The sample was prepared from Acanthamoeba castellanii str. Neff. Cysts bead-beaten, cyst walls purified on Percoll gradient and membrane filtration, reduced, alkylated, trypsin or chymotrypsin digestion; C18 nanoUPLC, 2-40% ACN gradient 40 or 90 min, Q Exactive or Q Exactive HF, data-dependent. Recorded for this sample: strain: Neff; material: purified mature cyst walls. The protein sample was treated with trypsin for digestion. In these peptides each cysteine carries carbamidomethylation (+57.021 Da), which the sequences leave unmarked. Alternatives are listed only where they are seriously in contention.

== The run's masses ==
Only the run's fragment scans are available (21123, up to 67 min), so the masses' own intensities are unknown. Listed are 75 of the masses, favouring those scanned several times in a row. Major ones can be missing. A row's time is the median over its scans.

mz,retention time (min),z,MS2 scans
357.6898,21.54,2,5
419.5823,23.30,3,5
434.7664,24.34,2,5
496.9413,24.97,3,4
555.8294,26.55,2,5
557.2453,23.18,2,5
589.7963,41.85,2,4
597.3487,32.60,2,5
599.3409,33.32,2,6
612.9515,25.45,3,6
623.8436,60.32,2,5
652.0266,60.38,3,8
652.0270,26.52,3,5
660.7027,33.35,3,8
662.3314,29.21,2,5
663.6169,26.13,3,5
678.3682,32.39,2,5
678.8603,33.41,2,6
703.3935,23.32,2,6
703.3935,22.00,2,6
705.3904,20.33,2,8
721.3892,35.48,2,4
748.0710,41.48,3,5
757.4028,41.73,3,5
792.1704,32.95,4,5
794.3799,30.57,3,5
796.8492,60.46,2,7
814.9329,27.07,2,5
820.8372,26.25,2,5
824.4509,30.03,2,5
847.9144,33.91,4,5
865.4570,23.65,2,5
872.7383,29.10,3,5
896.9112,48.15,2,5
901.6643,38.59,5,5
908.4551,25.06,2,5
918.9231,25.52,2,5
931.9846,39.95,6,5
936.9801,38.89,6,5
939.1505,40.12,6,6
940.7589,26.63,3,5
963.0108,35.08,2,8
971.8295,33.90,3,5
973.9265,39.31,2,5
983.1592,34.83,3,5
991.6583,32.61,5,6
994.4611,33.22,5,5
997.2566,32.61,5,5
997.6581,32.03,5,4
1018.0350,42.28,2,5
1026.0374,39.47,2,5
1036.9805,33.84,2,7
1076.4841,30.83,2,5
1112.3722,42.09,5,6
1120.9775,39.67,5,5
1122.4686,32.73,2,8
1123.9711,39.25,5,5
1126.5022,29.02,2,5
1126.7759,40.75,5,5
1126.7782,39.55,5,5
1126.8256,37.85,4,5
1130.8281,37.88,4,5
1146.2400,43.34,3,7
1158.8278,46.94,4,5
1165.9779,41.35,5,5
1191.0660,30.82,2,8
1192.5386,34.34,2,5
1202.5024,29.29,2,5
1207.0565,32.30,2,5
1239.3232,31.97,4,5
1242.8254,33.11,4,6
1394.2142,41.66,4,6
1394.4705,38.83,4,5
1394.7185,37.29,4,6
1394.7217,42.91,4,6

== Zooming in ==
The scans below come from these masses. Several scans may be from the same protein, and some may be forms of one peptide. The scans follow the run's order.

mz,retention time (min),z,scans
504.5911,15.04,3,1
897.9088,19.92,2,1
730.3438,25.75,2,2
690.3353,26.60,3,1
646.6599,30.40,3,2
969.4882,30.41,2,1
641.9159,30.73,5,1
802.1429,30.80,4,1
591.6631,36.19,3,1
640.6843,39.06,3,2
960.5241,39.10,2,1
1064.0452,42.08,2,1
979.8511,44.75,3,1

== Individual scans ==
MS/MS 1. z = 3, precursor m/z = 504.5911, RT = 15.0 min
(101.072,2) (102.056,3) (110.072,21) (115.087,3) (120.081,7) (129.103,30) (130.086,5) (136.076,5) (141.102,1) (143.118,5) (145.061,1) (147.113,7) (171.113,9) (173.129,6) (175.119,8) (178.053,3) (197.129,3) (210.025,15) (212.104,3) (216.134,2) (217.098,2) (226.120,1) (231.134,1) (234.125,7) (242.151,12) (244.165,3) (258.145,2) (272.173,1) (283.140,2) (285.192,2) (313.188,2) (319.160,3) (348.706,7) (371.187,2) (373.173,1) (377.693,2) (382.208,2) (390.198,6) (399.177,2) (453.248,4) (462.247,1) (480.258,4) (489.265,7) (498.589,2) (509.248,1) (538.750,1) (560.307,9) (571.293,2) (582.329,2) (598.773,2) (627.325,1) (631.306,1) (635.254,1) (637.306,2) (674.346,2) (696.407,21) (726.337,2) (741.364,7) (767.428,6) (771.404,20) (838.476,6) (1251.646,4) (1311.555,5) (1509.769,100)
Likeliest peptide: NFHKVDPNAVNEK 0.99
Fragment assignments:
(101.072,2)(unassigned) (102.056,3)(imm(E)) (110.072,21)(imm(H)) (115.087,3)(unassigned) (120.081,7)(imm(F)) (129.103,30)(y1-H2O) (130.086,5)(y1-NH3) (136.076,5)(unassigned) (141.102,1)(unassigned) (143.118,5)(unassigned) (145.061,1)(unassigned) (147.113,7)(y1) (171.113,9)(unassigned) (173.129,6)(unassigned) (175.119,8)(unassigned) (178.053,3)(unassigned) (197.129,3)(unassigned) (210.025,15)(unassigned) (212.104,3)(unassigned) (216.134,2)(unassigned) (217.098,2)(unassigned) (226.120,1)(unassigned) (231.134,1)(unassigned) (234.125,7)(a2) (242.151,12)(unassigned) (244.165,3)(unassigned) (258.145,2)(y2-H2O) (272.173,1)(unassigned) (283.140,2)(PNA internal) (285.192,2)(unassigned) (313.188,2)(unassigned) (319.160,3)(unassigned) (348.706,7)(unassigned) (371.187,2)(b6++) (373.173,1)(y3-NH3) (377.693,2)(y7-NH3++) (382.208,2)(PNAV internal) (390.198,6)(y3) (399.177,2)(b3) (453.248,4)(unassigned) (462.247,1)(unassigned) (480.258,4)(HKVD internal) (489.265,7)(y4) (498.589,2)(p-H2O+++) (509.248,1)(unassigned) (538.750,1)(unassigned) (560.307,9)(y5) (571.293,2)(unassigned) (582.329,2)(unassigned) (598.773,2)(unassigned) (627.325,1)(unassigned) (631.306,1)(unassigned) (635.254,1)(unassigned) (637.306,2)(unassigned) (674.346,2)(y6) (696.407,21)(unassigned) (726.337,2)(unassigned) (741.364,7)(b6) (767.428,6)(unassigned) (771.404,20)(y7) (838.476,6)(unassigned) (1251.646,4)(unassigned) (1311.555,5)(unassigned) (1509.769,100)(unassigned)

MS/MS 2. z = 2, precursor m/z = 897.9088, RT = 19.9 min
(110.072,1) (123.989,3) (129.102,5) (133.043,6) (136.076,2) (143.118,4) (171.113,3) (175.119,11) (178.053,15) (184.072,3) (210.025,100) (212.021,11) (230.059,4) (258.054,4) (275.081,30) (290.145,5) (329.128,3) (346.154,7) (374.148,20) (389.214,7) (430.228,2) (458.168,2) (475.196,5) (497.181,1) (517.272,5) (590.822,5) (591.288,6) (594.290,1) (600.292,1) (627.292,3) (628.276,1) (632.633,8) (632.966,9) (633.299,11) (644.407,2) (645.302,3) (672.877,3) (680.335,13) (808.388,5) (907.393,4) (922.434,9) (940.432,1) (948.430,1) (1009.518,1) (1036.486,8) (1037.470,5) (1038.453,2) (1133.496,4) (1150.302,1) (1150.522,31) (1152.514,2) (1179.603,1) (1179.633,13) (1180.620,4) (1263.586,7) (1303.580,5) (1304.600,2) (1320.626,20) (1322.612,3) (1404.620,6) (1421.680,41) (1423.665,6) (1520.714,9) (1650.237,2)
Likeliest peptide: CNVTGLNNNQYQVDR 0.90
Fragment assignments:
(110.072,1)(unassigned) (123.989,3)(unassigned) (129.102,5)(unassigned) (133.043,6)(a1) (136.076,2)(imm(Y)) (143.118,4)(GL-CO internal) (171.113,3)(GL internal) (175.119,11)(y1) (178.053,15)(unassigned) (184.072,3)(unassigned) (210.025,100)(unassigned) (212.021,11)(unassigned) (230.059,4)(unassigned) (258.054,4)(b2-NH3) (275.081,30)(b2) (290.145,5)(y2) (329.128,3)(unassigned) (346.154,7)(a3) (374.148,20)(b3) (389.214,7)(y3) (430.228,2)(unassigned) (458.168,2)(b4-NH3) (475.196,5)(b4) (497.181,1)(unassigned) (517.272,5)(y4) (590.822,5)(unassigned) (591.288,6)(unassigned) (594.290,1)(unassigned) (600.292,1)(unassigned) (627.292,3)(b6-H2O) (628.276,1)(b6-NH3) (632.633,8)(unassigned) (632.966,9)(unassigned) (633.299,11)(unassigned) (644.407,2)(unassigned) (645.302,3)(b6) (672.877,3)(unassigned) (680.335,13)(y5) (808.388,5)(y6) (907.393,4)(unassigned) (922.434,9)(y7) (940.432,1)(unassigned) (948.430,1)(unassigned) (1009.518,1)(unassigned) (1036.486,8)(y8) (1037.470,5)(unassigned) (1038.453,2)(unassigned) (1133.496,4)(y9-NH3) (1150.302,1)(unassigned) (1150.522,31)(y9) (1152.514,2)(unassigned) (1179.603,1)(unassigned) (1179.633,13)(unassigned) (1180.620,4)(unassigned) (1263.586,7)(unassigned) (1303.580,5)(unassigned) (1304.600,2)(unassigned) (1320.626,20)(y11) (1322.612,3)(unassigned) (1404.620,6)(unassigned) (1421.680,41)(y12) (1423.665,6)(unassigned) (1520.714,9)(unassigned) (1650.237,2)(unassigned)

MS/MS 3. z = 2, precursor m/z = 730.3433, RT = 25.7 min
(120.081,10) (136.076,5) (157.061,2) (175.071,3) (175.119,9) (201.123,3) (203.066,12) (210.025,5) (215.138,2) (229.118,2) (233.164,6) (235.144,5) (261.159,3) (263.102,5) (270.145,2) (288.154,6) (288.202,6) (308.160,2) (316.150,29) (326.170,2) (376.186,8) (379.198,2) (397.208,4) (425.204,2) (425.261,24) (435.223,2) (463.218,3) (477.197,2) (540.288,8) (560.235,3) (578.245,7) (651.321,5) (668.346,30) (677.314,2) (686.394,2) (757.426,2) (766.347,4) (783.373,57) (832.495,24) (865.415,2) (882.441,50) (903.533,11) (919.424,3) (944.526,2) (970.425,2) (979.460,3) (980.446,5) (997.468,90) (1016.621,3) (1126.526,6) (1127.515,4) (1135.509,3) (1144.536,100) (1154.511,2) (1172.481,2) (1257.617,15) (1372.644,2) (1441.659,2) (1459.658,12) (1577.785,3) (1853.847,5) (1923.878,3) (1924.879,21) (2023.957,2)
Likeliest peptide: no confident match

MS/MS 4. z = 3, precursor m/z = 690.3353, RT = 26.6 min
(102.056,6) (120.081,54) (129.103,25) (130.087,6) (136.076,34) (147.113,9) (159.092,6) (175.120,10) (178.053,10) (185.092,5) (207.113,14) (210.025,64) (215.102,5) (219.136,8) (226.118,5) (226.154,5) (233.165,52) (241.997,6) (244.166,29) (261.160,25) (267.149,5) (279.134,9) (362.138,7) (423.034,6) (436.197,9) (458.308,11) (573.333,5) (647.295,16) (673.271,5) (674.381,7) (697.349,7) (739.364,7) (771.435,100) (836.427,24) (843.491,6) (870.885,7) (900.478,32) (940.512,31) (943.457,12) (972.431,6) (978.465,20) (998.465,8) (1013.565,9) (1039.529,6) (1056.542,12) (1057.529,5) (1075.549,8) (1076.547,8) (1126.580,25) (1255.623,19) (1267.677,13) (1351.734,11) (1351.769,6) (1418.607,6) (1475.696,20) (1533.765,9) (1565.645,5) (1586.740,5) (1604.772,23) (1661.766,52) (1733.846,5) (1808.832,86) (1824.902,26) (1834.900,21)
Likeliest peptide: IFFGEGYEGEPDKELNPK 0.99
Fragment assignments:
(102.056,6)(imm(E)) (120.081,54)(imm(F)) (129.103,25)(y1-H2O) (130.087,6)(y1-NH3) (136.076,34)(imm(Y)) (147.113,9)(y1) (159.092,6)(unassigned) (175.120,10)(unassigned) (178.053,10)(unassigned) (185.092,5)(unassigned) (207.113,14)(unassigned) (210.025,64)(unassigned) (215.102,5)(unassigned) (219.136,8)(unassigned) (226.118,5)(unassigned) (226.154,5)(y2-H2O) (233.165,52)(a2) (241.997,6)(unassigned) (244.166,29)(y2) (261.160,25)(b2) (267.149,5)(unassigned) (279.134,9)(unassigned) (362.138,7)(unassigned) (423.034,6)(unassigned) (436.197,9)(unassigned) (458.308,11)(unassigned) (573.333,5)(unassigned) (647.295,16)(unassigned) (673.271,5)(unassigned) (674.381,7)(unassigned) (697.349,7)(PDKELN internal) (739.364,7)(unassigned) (771.435,100)(unassigned) (836.427,24)(unassigned) (843.491,6)(unassigned) (870.885,7)(unassigned) (900.478,32)(unassigned) (940.512,31)(y8) (943.457,12)(unassigned) (972.431,6)(unassigned) (978.465,20)(y17++) (998.465,8)(unassigned) (1013.565,9)(unassigned) (1039.529,6)(unassigned) (1056.542,12)(unassigned) (1057.529,5)(unassigned) (1075.549,8)(unassigned) (1076.547,8)(unassigned) (1126.580,25)(y10) (1255.623,19)(y11) (1267.677,13)(unassigned) (1351.734,11)(unassigned) (1351.769,6)(unassigned) (1418.607,6)(unassigned) (1475.696,20)(y13) (1533.765,9)(unassigned) (1565.645,5)(unassigned) (1586.740,5)(y14-H2O) (1604.772,23)(unassigned) (1661.766,52)(y15) (1733.846,5)(unassigned) (1808.832,86)(y16) (1824.902,26)(unassigned) (1834.900,21)(unassigned)

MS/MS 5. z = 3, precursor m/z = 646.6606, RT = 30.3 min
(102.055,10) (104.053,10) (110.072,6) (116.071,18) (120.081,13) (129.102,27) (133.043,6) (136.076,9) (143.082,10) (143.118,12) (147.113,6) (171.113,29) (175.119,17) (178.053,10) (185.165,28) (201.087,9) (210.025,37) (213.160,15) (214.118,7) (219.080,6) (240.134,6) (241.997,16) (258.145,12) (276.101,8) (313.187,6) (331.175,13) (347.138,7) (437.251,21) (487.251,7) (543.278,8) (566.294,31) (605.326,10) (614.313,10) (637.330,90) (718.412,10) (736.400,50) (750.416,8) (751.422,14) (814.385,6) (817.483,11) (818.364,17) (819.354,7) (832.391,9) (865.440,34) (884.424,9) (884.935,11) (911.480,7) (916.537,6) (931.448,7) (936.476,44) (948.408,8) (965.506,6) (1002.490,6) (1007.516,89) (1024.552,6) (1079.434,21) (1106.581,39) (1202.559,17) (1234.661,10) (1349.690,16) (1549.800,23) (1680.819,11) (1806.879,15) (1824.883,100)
Likeliest peptide: IGSMAEDKVAAEVAEYVR 0.99
Fragment assignments:
(102.055,10)(imm(E)) (104.053,10)(imm(M)) (110.072,6)(unassigned) (116.071,18)(unassigned) (120.081,13)(unassigned) (129.102,27)(unassigned) (133.043,6)(unassigned) (136.076,9)(imm(Y)) (143.082,10)(AA internal) (143.118,12)(a2) (147.113,6)(unassigned) (171.113,29)(b2) (175.119,17)(y1) (178.053,10)(unassigned) (185.165,28)(unassigned) (201.087,9)(AE internal) (210.025,37)(unassigned) (213.160,15)(unassigned) (214.118,7)(unassigned) (219.080,6)(SM internal) (240.134,6)(b3-H2O) (241.997,16)(unassigned) (258.145,12)(b3) (276.101,8)(GSM internal) (313.187,6)(unassigned) (331.175,13)(unassigned) (347.138,7)(GSMA internal) (437.251,21)(y3) (487.251,7)(unassigned) (543.278,8)(unassigned) (566.294,31)(y4) (605.326,10)(unassigned) (614.313,10)(unassigned) (637.330,90)(y5) (718.412,10)(unassigned) (736.400,50)(y6) (750.416,8)(unassigned) (751.422,14)(unassigned) (814.385,6)(b8-H2O) (817.483,11)(unassigned) (818.364,17)(unassigned) (819.354,7)(unassigned) (832.391,9)(b8) (865.440,34)(y7) (884.424,9)(y16++) (884.935,11)(unassigned) (911.480,7)(unassigned) (916.537,6)(unassigned) (931.448,7)(b9) (936.476,44)(y8) (948.408,8)(unassigned) (965.506,6)(unassigned) (1002.490,6)(b10) (1007.516,89)(y9) (1024.552,6)(unassigned) (1079.434,21)(unassigned) (1106.581,39)(y10) (1202.559,17)(b12) (1234.661,10)(unassigned) (1349.690,16)(y12) (1549.800,23)(y14) (1680.819,11)(y15) (1806.879,15)(y17-H2O) (1824.883,100)(y17)

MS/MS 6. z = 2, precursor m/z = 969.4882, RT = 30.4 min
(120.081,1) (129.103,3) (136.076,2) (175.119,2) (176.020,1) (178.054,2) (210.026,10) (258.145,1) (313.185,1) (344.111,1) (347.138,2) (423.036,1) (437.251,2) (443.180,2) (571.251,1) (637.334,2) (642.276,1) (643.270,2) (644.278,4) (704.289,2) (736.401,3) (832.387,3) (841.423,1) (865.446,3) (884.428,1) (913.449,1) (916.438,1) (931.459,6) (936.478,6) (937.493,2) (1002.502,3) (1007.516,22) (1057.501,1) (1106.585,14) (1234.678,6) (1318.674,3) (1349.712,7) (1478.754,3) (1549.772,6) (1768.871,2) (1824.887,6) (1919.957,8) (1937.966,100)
The same neutral mass as scan 5, at another charge and at about the same time. The peaks in common include that scan's y7, y8, y9, y10, y12, y14, y16++ and y17.
Likeliest peptide: IGSMAEDKVAAEVAEYVR 0.99
Fragment assignments:
(120.081,1)(unassigned) (129.103,3)(unassigned) (136.076,2)(imm(Y)) (175.119,2)(y1) (176.020,1)(unassigned) (178.054,2)(unassigned) (210.026,10)(unassigned) (258.145,1)(b3) (313.185,1)(unassigned) (344.111,1)(unassigned) (347.138,2)(GSMA internal) (423.036,1)(unassigned) (437.251,2)(y3) (443.180,2)(unassigned) (571.251,1)(b6-H2O) (637.334,2)(y5) (642.276,1)(unassigned) (643.270,2)(unassigned) (644.278,4)(unassigned) (704.289,2)(b7) (736.401,3)(y6) (832.387,3)(b8) (841.423,1)(unassigned) (865.446,3)(y7) (884.428,1)(y16++) (913.449,1)(b9-H2O) (916.438,1)(unassigned) (931.459,6)(b9) (936.478,6)(y8) (937.493,2)(unassigned) (1002.502,3)(b10) (1007.516,22)(y9) (1057.501,1)(unassigned) (1106.585,14)(y10) (1234.678,6)(y11) (1318.674,3)(unassigned) (1349.712,7)(y12) (1478.754,3)(y13) (1549.772,6)(y14) (1768.871,2)(unassigned) (1824.887,6)(y17) (1919.957,8)(unassigned) (1937.966,100)(p)

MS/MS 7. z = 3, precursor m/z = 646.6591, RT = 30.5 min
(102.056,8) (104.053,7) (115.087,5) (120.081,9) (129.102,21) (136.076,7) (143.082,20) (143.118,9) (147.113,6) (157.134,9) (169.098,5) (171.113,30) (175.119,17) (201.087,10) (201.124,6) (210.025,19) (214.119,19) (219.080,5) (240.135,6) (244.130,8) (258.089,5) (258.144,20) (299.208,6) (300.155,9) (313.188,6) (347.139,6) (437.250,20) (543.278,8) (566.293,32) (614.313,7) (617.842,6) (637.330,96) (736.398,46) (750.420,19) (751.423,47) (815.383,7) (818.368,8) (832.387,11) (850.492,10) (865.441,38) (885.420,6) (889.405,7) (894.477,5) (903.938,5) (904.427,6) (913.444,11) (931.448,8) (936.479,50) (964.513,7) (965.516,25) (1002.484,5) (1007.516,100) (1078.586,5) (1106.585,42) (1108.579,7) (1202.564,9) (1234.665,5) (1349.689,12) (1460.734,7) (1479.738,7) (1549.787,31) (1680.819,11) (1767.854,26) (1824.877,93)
The same precursor as scan 5 and at about the same time. The peaks in common include scan 5's y6, y7, y8, y9, y10, y14, y15 and y17.
Likeliest peptide: IGSMAEDKVAAEVAEYVR 0.99
Fragment assignments:
(102.056,8)(imm(E)) (104.053,7)(imm(M)) (115.087,5)(AA-CO internal) (120.081,9)(unassigned) (129.102,21)(unassigned) (136.076,7)(imm(Y)) (143.082,20)(AA internal) (143.118,9)(a2) (147.113,6)(unassigned) (157.134,9)(unassigned) (169.098,5)(unassigned) (171.113,30)(b2) (175.119,17)(y1) (201.087,10)(AE internal) (201.124,6)(unassigned) (210.025,19)(unassigned) (214.119,19)(unassigned) (219.080,5)(SM internal) (240.135,6)(b3-H2O) (244.130,8)(DK internal) (258.089,5)(unassigned) (258.144,20)(b3) (299.208,6)(KVA internal) (300.155,9)(AEV internal) (313.188,6)(unassigned) (347.139,6)(GSMA internal) (437.250,20)(y3) (543.278,8)(unassigned) (566.293,32)(y4) (614.313,7)(unassigned) (617.842,6)(y11++) (637.330,96)(y5) (736.398,46)(y6) (750.420,19)(unassigned) (751.423,47)(unassigned) (815.383,7)(unassigned) (818.368,8)(unassigned) (832.387,11)(b8) (850.492,10)(unassigned) (865.441,38)(y7) (885.420,6)(unassigned) (889.405,7)(unassigned) (894.477,5)(unassigned) (903.938,5)(y17-H2O++) (904.427,6)(y17-NH3++) (913.444,11)(b9-H2O) (931.448,8)(b9) (936.479,50)(y8) (964.513,7)(unassigned) (965.516,25)(unassigned) (1002.484,5)(b10) (1007.516,100)(y9) (1078.586,5)(unassigned) (1106.585,42)(y10) (1108.579,7)(unassigned) (1202.564,9)(b12) (1234.665,5)(unassigned) (1349.689,12)(unassigned) (1460.734,7)(y13-H2O) (1479.738,7)(unassigned) (1549.787,31)(y14) (1680.819,11)(y15) (1767.854,26)(y16) (1824.877,93)(y17)

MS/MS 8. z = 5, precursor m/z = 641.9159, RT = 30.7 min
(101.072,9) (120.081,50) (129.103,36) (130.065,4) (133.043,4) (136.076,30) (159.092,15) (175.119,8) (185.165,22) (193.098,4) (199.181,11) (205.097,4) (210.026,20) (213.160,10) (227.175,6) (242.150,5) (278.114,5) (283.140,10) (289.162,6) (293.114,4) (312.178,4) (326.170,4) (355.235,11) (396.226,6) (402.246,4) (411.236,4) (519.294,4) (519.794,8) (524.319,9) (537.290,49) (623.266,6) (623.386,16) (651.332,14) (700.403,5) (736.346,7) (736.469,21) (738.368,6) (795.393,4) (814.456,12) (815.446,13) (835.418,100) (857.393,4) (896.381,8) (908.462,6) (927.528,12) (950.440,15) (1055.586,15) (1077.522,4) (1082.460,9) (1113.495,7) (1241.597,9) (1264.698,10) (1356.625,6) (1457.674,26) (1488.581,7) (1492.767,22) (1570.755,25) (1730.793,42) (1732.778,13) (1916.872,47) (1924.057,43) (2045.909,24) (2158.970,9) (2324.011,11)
Likeliest peptide: VLKPGQLFGGYEWCLTDKYDPSNPQHR 0.99
Fragment assignments:
(101.072,9)(imm(Q)) (120.081,50)(imm(F)) (129.103,36)(unassigned) (130.065,4)(unassigned) (133.043,4)(imm(C(cam))) (136.076,30)(imm(Y)) (159.092,15)(imm(W)) (175.119,8)(y1) (185.165,22)(a2) (193.098,4)(unassigned) (199.181,11)(unassigned) (205.097,4)(FG internal) (210.026,20)(unassigned) (213.160,10)(b2) (227.175,6)(unassigned) (242.150,5)(QL internal) (278.114,5)(GGY internal) (283.140,10)(PGQ internal) (289.162,6)(unassigned) (293.114,4)(YE internal) (312.178,4)(y2) (326.170,4)(y5++) (355.235,11)(unassigned) (396.226,6)(PGQL internal) (402.246,4)(unassigned) (411.236,4)(KPGQ internal) (519.294,4)(unassigned) (519.794,8)(unassigned) (524.319,9)(unassigned) (537.290,49)(y4) (623.266,6)(unassigned) (623.386,16)(b6) (651.332,14)(y5) (700.403,5)(unassigned) (736.346,7)(unassigned) (736.469,21)(b7) (738.368,6)(y6) (795.393,4)(unassigned) (814.456,12)(unassigned) (815.446,13)(unassigned) (835.418,100)(y7) (857.393,4)(y14-NH3++) (896.381,8)(unassigned) (908.462,6)(unassigned) (927.528,12)(unassigned) (950.440,15)(y8) (1055.586,15)(unassigned) (1077.522,4)(unassigned) (1082.460,9)(unassigned) (1113.495,7)(y9) (1241.597,9)(y10) (1264.698,10)(unassigned) (1356.625,6)(y11) (1457.674,26)(y12) (1488.581,7)(unassigned) (1492.767,22)(unassigned) (1570.755,25)(y13) (1730.793,42)(y14) (1732.778,13)(unassigned) (1916.872,47)(y15) (1924.057,43)(unassigned) (2045.909,24)(y16) (2158.970,9)(unassigned) (2324.011,11)(unassigned)

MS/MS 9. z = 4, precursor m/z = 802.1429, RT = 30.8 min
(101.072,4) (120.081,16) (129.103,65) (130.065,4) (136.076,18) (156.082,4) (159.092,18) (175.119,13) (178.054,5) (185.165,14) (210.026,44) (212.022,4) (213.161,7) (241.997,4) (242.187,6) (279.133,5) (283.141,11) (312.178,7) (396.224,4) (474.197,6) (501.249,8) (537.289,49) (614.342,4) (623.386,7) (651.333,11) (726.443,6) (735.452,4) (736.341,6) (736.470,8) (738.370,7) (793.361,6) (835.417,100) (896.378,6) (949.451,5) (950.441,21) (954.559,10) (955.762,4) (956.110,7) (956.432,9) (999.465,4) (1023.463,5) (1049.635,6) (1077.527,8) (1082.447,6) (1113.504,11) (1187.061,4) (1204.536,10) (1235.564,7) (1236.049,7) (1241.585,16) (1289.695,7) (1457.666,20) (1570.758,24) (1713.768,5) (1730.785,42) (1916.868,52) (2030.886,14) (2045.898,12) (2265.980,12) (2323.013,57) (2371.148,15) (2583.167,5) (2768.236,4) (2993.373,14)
The same neutral mass as scan 8, at another charge and at about the same time. Recurring here: scan 8's y8, y9, y10, y12, y13, y14, y15 and y16.
Likeliest peptide: VLKPGQLFGGYEWCLTDKYDPSNPQHR 0.99
Fragment assignments:
(101.072,4)(imm(Q)) (120.081,16)(imm(F)) (129.103,65)(unassigned) (130.065,4)(unassigned) (136.076,18)(imm(Y)) (156.082,4)(unassigned) (159.092,18)(imm(W)) (175.119,13)(y1) (178.054,5)(unassigned) (185.165,14)(a2) (210.026,44)(unassigned) (212.022,4)(unassigned) (213.161,7)(b2) (241.997,4)(unassigned) (242.187,6)(LK internal) (279.133,5)(unassigned) (283.141,11)(PGQ internal) (312.178,7)(y2) (396.224,4)(PGQL internal) (474.197,6)(unassigned) (501.249,8)(unassigned) (537.289,49)(y4) (614.342,4)(unassigned) (623.386,7)(b6) (651.333,11)(y5) (726.443,6)(unassigned) (735.452,4)(unassigned) (736.341,6)(unassigned) (736.470,8)(b7) (738.370,7)(y6) (793.361,6)(unassigned) (835.417,100)(y7) (896.378,6)(unassigned) (949.451,5)(unassigned) (950.441,21)(y8) (954.559,10)(unassigned) (955.762,4)(y24+++) (956.110,7)(unassigned) (956.432,9)(unassigned) (999.465,4)(unassigned) (1023.463,5)(y16++) (1049.635,6)(unassigned) (1077.527,8)(unassigned) (1082.447,6)(unassigned) (1113.504,11)(y9) (1187.061,4)(unassigned) (1204.536,10)(unassigned) (1235.564,7)(y20++) (1236.049,7)(unassigned) (1241.585,16)(y10) (1289.695,7)(b12) (1457.666,20)(y12) (1570.758,24)(y13) (1713.768,5)(y14-NH3) (1730.785,42)(y14) (1916.868,52)(y15) (2030.886,14)(unassigned) (2045.898,12)(y16) (2265.980,12)(y18) (2323.013,57)(y19) (2371.148,15)(b20) (2583.167,5)(y21) (2768.236,4)(y23) (2993.373,14)(y25)

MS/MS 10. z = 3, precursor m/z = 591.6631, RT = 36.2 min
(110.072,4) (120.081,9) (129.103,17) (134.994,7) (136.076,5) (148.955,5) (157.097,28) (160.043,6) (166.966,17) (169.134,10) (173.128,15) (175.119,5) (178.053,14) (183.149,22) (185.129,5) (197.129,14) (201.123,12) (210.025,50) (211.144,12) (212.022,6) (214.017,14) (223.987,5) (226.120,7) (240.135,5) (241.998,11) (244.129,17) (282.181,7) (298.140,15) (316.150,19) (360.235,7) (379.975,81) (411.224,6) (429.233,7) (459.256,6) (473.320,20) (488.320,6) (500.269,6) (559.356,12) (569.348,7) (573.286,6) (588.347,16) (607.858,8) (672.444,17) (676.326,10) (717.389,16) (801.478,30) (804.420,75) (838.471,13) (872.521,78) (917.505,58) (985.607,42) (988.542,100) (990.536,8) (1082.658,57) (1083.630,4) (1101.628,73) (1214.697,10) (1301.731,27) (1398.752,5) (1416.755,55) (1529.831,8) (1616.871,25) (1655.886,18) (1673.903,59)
Likeliest peptide: VGSLDSLLALSEDLGRK 0.99
Fragment assignments:
(110.072,4)(unassigned) (120.081,9)(unassigned) (129.103,17)(a2) (134.994,7)(unassigned) (136.076,5)(unassigned) (148.955,5)(unassigned) (157.097,28)(b2) (160.043,6)(unassigned) (166.966,17)(unassigned) (169.134,10)(unassigned) (173.128,15)(SL-CO internal) (175.119,5)(unassigned) (178.053,14)(unassigned) (183.149,22)(unassigned) (185.129,5)(LA internal) (197.129,14)(unassigned) (201.123,12)(SL internal) (210.025,50)(unassigned) (211.144,12)(unassigned) (212.022,6)(unassigned) (214.017,14)(unassigned) (223.987,5)(unassigned) (226.120,7)(b3-H2O) (240.135,5)(unassigned) (241.998,11)(unassigned) (244.129,17)(b3) (282.181,7)(unassigned) (298.140,15)(SLD-H2O internal) (316.150,19)(SLD internal) (360.235,7)(y3) (379.975,81)(unassigned) (411.224,6)(unassigned) (429.233,7)(LDSL internal) (459.256,6)(y8++) (473.320,20)(y4) (488.320,6)(unassigned) (500.269,6)(unassigned) (559.356,12)(unassigned) (569.348,7)(unassigned) (573.286,6)(unassigned) (588.347,16)(y5) (607.858,8)(y11++) (672.444,17)(unassigned) (676.326,10)(unassigned) (717.389,16)(y6) (801.478,30)(unassigned) (804.420,75)(y7) (838.471,13)(b9-H2O) (872.521,78)(unassigned) (917.505,58)(y8) (985.607,42)(unassigned) (988.542,100)(y9) (990.536,8)(unassigned) (1082.658,57)(unassigned) (1083.630,4)(unassigned) (1101.628,73)(y10) (1214.697,10)(unassigned) (1301.731,27)(y12) (1398.752,5)(y13-H2O) (1416.755,55)(y13) (1529.831,8)(unassigned) (1616.871,25)(y15) (1655.886,18)(y16-H2O) (1673.903,59)(y16)

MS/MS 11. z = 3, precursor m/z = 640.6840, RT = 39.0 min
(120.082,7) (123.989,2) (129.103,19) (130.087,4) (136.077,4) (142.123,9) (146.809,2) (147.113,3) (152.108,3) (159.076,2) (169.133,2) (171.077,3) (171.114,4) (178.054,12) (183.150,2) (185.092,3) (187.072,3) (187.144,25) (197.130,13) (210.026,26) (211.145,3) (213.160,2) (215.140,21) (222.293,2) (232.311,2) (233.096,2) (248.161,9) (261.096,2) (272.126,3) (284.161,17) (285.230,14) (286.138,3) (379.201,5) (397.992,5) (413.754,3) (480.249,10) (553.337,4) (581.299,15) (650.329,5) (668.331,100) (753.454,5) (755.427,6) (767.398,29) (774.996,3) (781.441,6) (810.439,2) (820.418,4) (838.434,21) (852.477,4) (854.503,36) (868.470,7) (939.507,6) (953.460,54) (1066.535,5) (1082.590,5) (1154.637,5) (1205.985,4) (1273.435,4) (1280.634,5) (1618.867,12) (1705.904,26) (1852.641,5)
Likeliest peptide: LTSPLKDVIDAVSTTMTK 0.99
Fragment assignments:
(120.082,7)(unassigned) (123.989,2)(unassigned) (129.103,19)(y1-H2O) (130.087,4)(y1-NH3) (136.077,4)(unassigned) (142.123,9)(unassigned) (146.809,2)(unassigned) (147.113,3)(y1) (152.108,3)(unassigned) (159.076,2)(DA-CO internal) (169.133,2)(unassigned) (171.077,3)(unassigned) (171.114,4)(AV internal) (178.054,12)(unassigned) (183.150,2)(PL-CO internal) (185.092,3)(SP internal) (187.072,3)(DA internal) (187.144,25)(a2) (197.130,13)(b2-H2O) (210.026,26)(unassigned) (211.145,3)(PL internal) (213.160,2)(VI internal) (215.140,21)(b2) (222.293,2)(unassigned) (232.311,2)(unassigned) (233.096,2)(TM internal) (248.161,9)(y2) (261.096,2)(unassigned) (272.126,3)(unassigned) (284.161,17)(b3-H2O) (285.230,14)(unassigned) (286.138,3)(TSP internal) (379.201,5)(y3) (397.992,5)(unassigned) (413.754,3)(unassigned) (480.249,10)(y4) (553.337,4)(PLKDV internal) (581.299,15)(y5) (650.329,5)(y6-H2O) (668.331,100)(y6) (753.454,5)(unassigned) (755.427,6)(b7) (767.398,29)(y7) (774.996,3)(unassigned) (781.441,6)(unassigned) (810.439,2)(unassigned) (820.418,4)(y8-H2O) (838.434,21)(y8) (852.477,4)(unassigned) (854.503,36)(b8) (868.470,7)(unassigned) (939.507,6)(unassigned) (953.460,54)(y9) (1066.535,5)(y10) (1082.590,5)(b10) (1154.637,5)(unassigned) (1205.985,4)(unassigned) (1273.435,4)(unassigned) (1280.634,5)(y12) (1618.867,12)(y15) (1705.904,26)(y16) (1852.641,5)(unassigned)

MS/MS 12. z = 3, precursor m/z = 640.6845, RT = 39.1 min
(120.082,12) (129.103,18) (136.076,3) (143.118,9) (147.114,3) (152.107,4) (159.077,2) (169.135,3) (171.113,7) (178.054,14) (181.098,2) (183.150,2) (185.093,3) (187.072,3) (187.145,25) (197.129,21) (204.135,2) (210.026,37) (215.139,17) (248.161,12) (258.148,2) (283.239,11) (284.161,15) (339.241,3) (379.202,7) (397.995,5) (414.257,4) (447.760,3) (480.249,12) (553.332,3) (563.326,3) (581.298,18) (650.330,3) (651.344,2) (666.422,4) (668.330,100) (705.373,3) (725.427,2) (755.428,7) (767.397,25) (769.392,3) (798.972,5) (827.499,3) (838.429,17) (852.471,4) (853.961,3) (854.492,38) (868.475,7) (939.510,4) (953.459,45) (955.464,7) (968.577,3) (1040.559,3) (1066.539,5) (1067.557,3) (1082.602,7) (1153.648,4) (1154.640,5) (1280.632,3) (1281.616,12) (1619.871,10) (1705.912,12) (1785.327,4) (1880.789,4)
The same precursor as scan 11 and at about the same time. Recurring here: that scan's y5, y6, y7, y8, y9, y10, y12 and y16.
Likeliest peptide: LTSPLKDVIDAVSTTMTK 0.99
Fragment assignments:
(120.082,12)(unassigned) (129.103,18)(y1-H2O) (136.076,3)(unassigned) (143.118,9)(AV-CO internal) (147.114,3)(y1) (152.107,4)(unassigned) (159.077,2)(DA-CO internal) (169.135,3)(unassigned) (171.113,7)(AV internal) (178.054,14)(unassigned) (181.098,2)(y3-H2O++) (183.150,2)(unassigned) (185.093,3)(SP internal) (187.072,3)(DA internal) (187.145,25)(a2) (197.129,21)(b2-H2O) (204.135,2)(unassigned) (210.026,37)(unassigned) (215.139,17)(b2) (248.161,12)(y2) (258.148,2)(unassigned) (283.239,11)(unassigned) (284.161,15)(b3-H2O) (339.241,3)(PLK internal) (379.202,7)(y3) (397.995,5)(unassigned) (414.257,4)(unassigned) (447.760,3)(unassigned) (480.249,12)(y4) (553.332,3)(PLKDV internal) (563.326,3)(unassigned) (581.298,18)(y5) (650.330,3)(y6-H2O) (651.344,2)(unassigned) (666.422,4)(PLKDVI internal) (668.330,100)(y6) (705.373,3)(unassigned) (725.427,2)(unassigned) (755.428,7)(b7) (767.397,25)(y7) (769.392,3)(unassigned) (798.972,5)(unassigned) (827.499,3)(unassigned) (838.429,17)(y8) (852.471,4)(unassigned) (853.961,3)(unassigned) (854.492,38)(b8) (868.475,7)(unassigned) (939.510,4)(unassigned) (953.459,45)(y9) (955.464,7)(unassigned) (968.577,3)(unassigned) (1040.559,3)(unassigned) (1066.539,5)(y10) (1067.557,3)(unassigned) (1082.602,7)(b10) (1153.648,4)(b11) (1154.640,5)(unassigned) (1280.632,3)(y12) (1281.616,12)(unassigned) (1619.871,10)(unassigned) (1705.912,12)(y16) (1785.327,4)(unassigned) (1880.789,4)(unassigned)

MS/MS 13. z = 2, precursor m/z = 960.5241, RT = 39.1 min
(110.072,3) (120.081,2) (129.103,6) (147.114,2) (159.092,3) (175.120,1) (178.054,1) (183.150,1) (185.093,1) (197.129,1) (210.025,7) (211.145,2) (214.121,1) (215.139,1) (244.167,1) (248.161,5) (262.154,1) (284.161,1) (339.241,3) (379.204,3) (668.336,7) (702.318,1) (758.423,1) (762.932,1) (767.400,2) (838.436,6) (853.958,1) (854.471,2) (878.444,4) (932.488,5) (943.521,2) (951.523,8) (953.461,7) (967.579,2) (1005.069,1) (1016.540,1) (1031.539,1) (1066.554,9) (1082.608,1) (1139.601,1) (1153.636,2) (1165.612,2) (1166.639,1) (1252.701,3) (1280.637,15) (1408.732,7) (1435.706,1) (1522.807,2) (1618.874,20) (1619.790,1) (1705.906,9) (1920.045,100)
The same neutral mass as scan 12, at another charge and at about the same time. Recurring here: that scan's y3, y6, y7, y8, y9, y10, y12 and y16.
Likeliest peptide: LTSPLKDVIDAVSTTMTK 0.99
Fragment assignments:
(110.072,3)(unassigned) (120.081,2)(unassigned) (129.103,6)(y1-H2O) (147.114,2)(y1) (159.092,3)(unassigned) (175.120,1)(unassigned) (178.054,1)(unassigned) (183.150,1)(PL-CO internal) (185.093,1)(SP internal) (197.129,1)(b2-H2O) (210.025,7)(unassigned) (211.145,2)(PL internal) (214.121,1)(unassigned) (215.139,1)(b2) (244.167,1)(unassigned) (248.161,5)(y2) (262.154,1)(unassigned) (284.161,1)(b3-H2O) (339.241,3)(PLK internal) (379.204,3)(y3) (668.336,7)(y6) (702.318,1)(unassigned) (758.423,1)(unassigned) (762.932,1)(unassigned) (767.400,2)(y7) (838.436,6)(y8) (853.958,1)(unassigned) (854.471,2)(unassigned) (878.444,4)(unassigned) (932.488,5)(unassigned) (943.521,2)(unassigned) (951.523,8)(p-H2O++) (953.461,7)(y9) (967.579,2)(b9) (1005.069,1)(unassigned) (1016.540,1)(unassigned) (1031.539,1)(unassigned) (1066.554,9)(y10) (1082.608,1)(b10) (1139.601,1)(unassigned) (1153.636,2)(b11) (1165.612,2)(y11) (1166.639,1)(unassigned) (1252.701,3)(b12) (1280.637,15)(y12) (1408.732,7)(y13) (1435.706,1)(unassigned) (1522.807,2)(unassigned) (1618.874,20)(y15) (1619.790,1)(unassigned) (1705.906,9)(y16) (1920.045,100)(p)

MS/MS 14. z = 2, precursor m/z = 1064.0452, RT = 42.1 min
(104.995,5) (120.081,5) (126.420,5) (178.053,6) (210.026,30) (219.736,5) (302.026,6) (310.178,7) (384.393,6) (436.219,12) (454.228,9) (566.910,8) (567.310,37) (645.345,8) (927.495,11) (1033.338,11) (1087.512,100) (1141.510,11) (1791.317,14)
Likeliest peptide: (-17.03)-QVVSGLVNFIPIEQMQDAR 0.90
Fragment assignments:
(104.995,5)(unassigned) (120.081,5)(imm(F)) (126.420,5)(unassigned) (178.053,6)(unassigned) (210.026,30)(unassigned) (219.736,5)(unassigned) (302.026,6)(unassigned) (310.178,7)(b3) (384.393,6)(unassigned) (436.219,12)(b5-H2O) (454.228,9)(b5) (566.910,8)(unassigned) (567.310,37)(b6) (645.345,8)(unassigned) (927.495,11)(b9) (1033.338,11)(unassigned) (1087.512,100)(y9) (1141.510,11)(unassigned) (1791.317,14)(unassigned)

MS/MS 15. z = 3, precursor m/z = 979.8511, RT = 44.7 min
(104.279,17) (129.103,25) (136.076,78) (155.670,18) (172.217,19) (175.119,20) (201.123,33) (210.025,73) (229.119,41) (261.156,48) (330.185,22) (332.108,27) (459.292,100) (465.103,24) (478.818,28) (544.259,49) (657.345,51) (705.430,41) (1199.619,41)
Likeliest peptide: DLSDLIKPEDAIDTDYLTTLFVVVNK 0.60
Fragment assignments:
(104.279,17)(unassigned) (129.103,25)(y1-H2O) (136.076,78)(imm(Y)) (155.670,18)(unassigned) (172.217,19)(unassigned) (175.119,20)(unassigned) (201.123,33)(a2) (210.025,73)(unassigned) (229.119,41)(b2) (261.156,48)(y2) (330.185,22)(unassigned) (332.108,27)(DTD internal) (459.292,100)(y4) (465.103,24)(unassigned) (478.818,28)(unassigned) (544.259,49)(b5) (657.345,51)(b6) (705.430,41)(y6) (1199.619,41)(unassigned)

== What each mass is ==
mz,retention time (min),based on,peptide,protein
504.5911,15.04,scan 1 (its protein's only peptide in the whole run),NFHKVDPNAVNEK,Acyl carrier protein (L8GPG5) (rests on one peptide)
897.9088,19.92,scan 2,CNVTGLNNNQYQVDR,Methyltransferase (L8GKC5)
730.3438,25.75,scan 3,no label,-
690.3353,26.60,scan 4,IFFGEGYEGEPDKELNPK,tRNA binding domain containing protein (L8GMY8)
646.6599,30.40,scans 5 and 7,IGSMAEDKVAAEVAEYVR,Methyltransferase (L8GKC5)
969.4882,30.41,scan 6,IGSMAEDKVAAEVAEYVR,Methyltransferase (L8GKC5)
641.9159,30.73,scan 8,VLKPGQLFGGYEWCLTDKYDPSNPQHR,Methyltransferase (L8GKC5)
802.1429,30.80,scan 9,VLKPGQLFGGYEWCLTDKYDPSNPQHR,Methyltransferase (L8GKC5)
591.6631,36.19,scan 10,VGSLDSLLALSEDLGRK,V-type proton ATPase subunit C (L8H2N9)
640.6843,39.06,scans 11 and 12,LTSPLKDVIDAVSTTMTK,V-type proton ATPase subunit C (L8H2N9)
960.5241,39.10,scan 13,LTSPLKDVIDAVSTTMTK,V-type proton ATPase subunit C (L8H2N9)
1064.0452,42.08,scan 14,(-17.03)-QVVSGLVNFIPIEQMQDAR,tRNA binding domain containing protein (L8GMY8)
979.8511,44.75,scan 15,DLSDLIKPEDAIDTDYLTTLFVVVNK (uncertain),"V-type proton ATPase subunit C (L8H2N9), if the peptide is right"

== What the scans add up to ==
- Scans 2, 5, 6, 7, 8 and 9: 3 peptides of Methyltransferase (ACA1_237870, L8GKC5). These scans cover residues 11-28, 122-136 and 192-218 of its 346 residues.
- Scans 4 and 14: 2 peptides of tRNA binding domain containing protein (ACA1_367260, L8GMY8). These scans cover residues 248-266 and 313-330 of its 380 residues.
- Scans 10, 11, 12 and 13: 2 peptides of V-type proton ATPase subunit C (ACA1_298640, L8H2N9). These scans cover residues 52-68 and 128-145 of its 394 residues. Scan 15 may belong here too.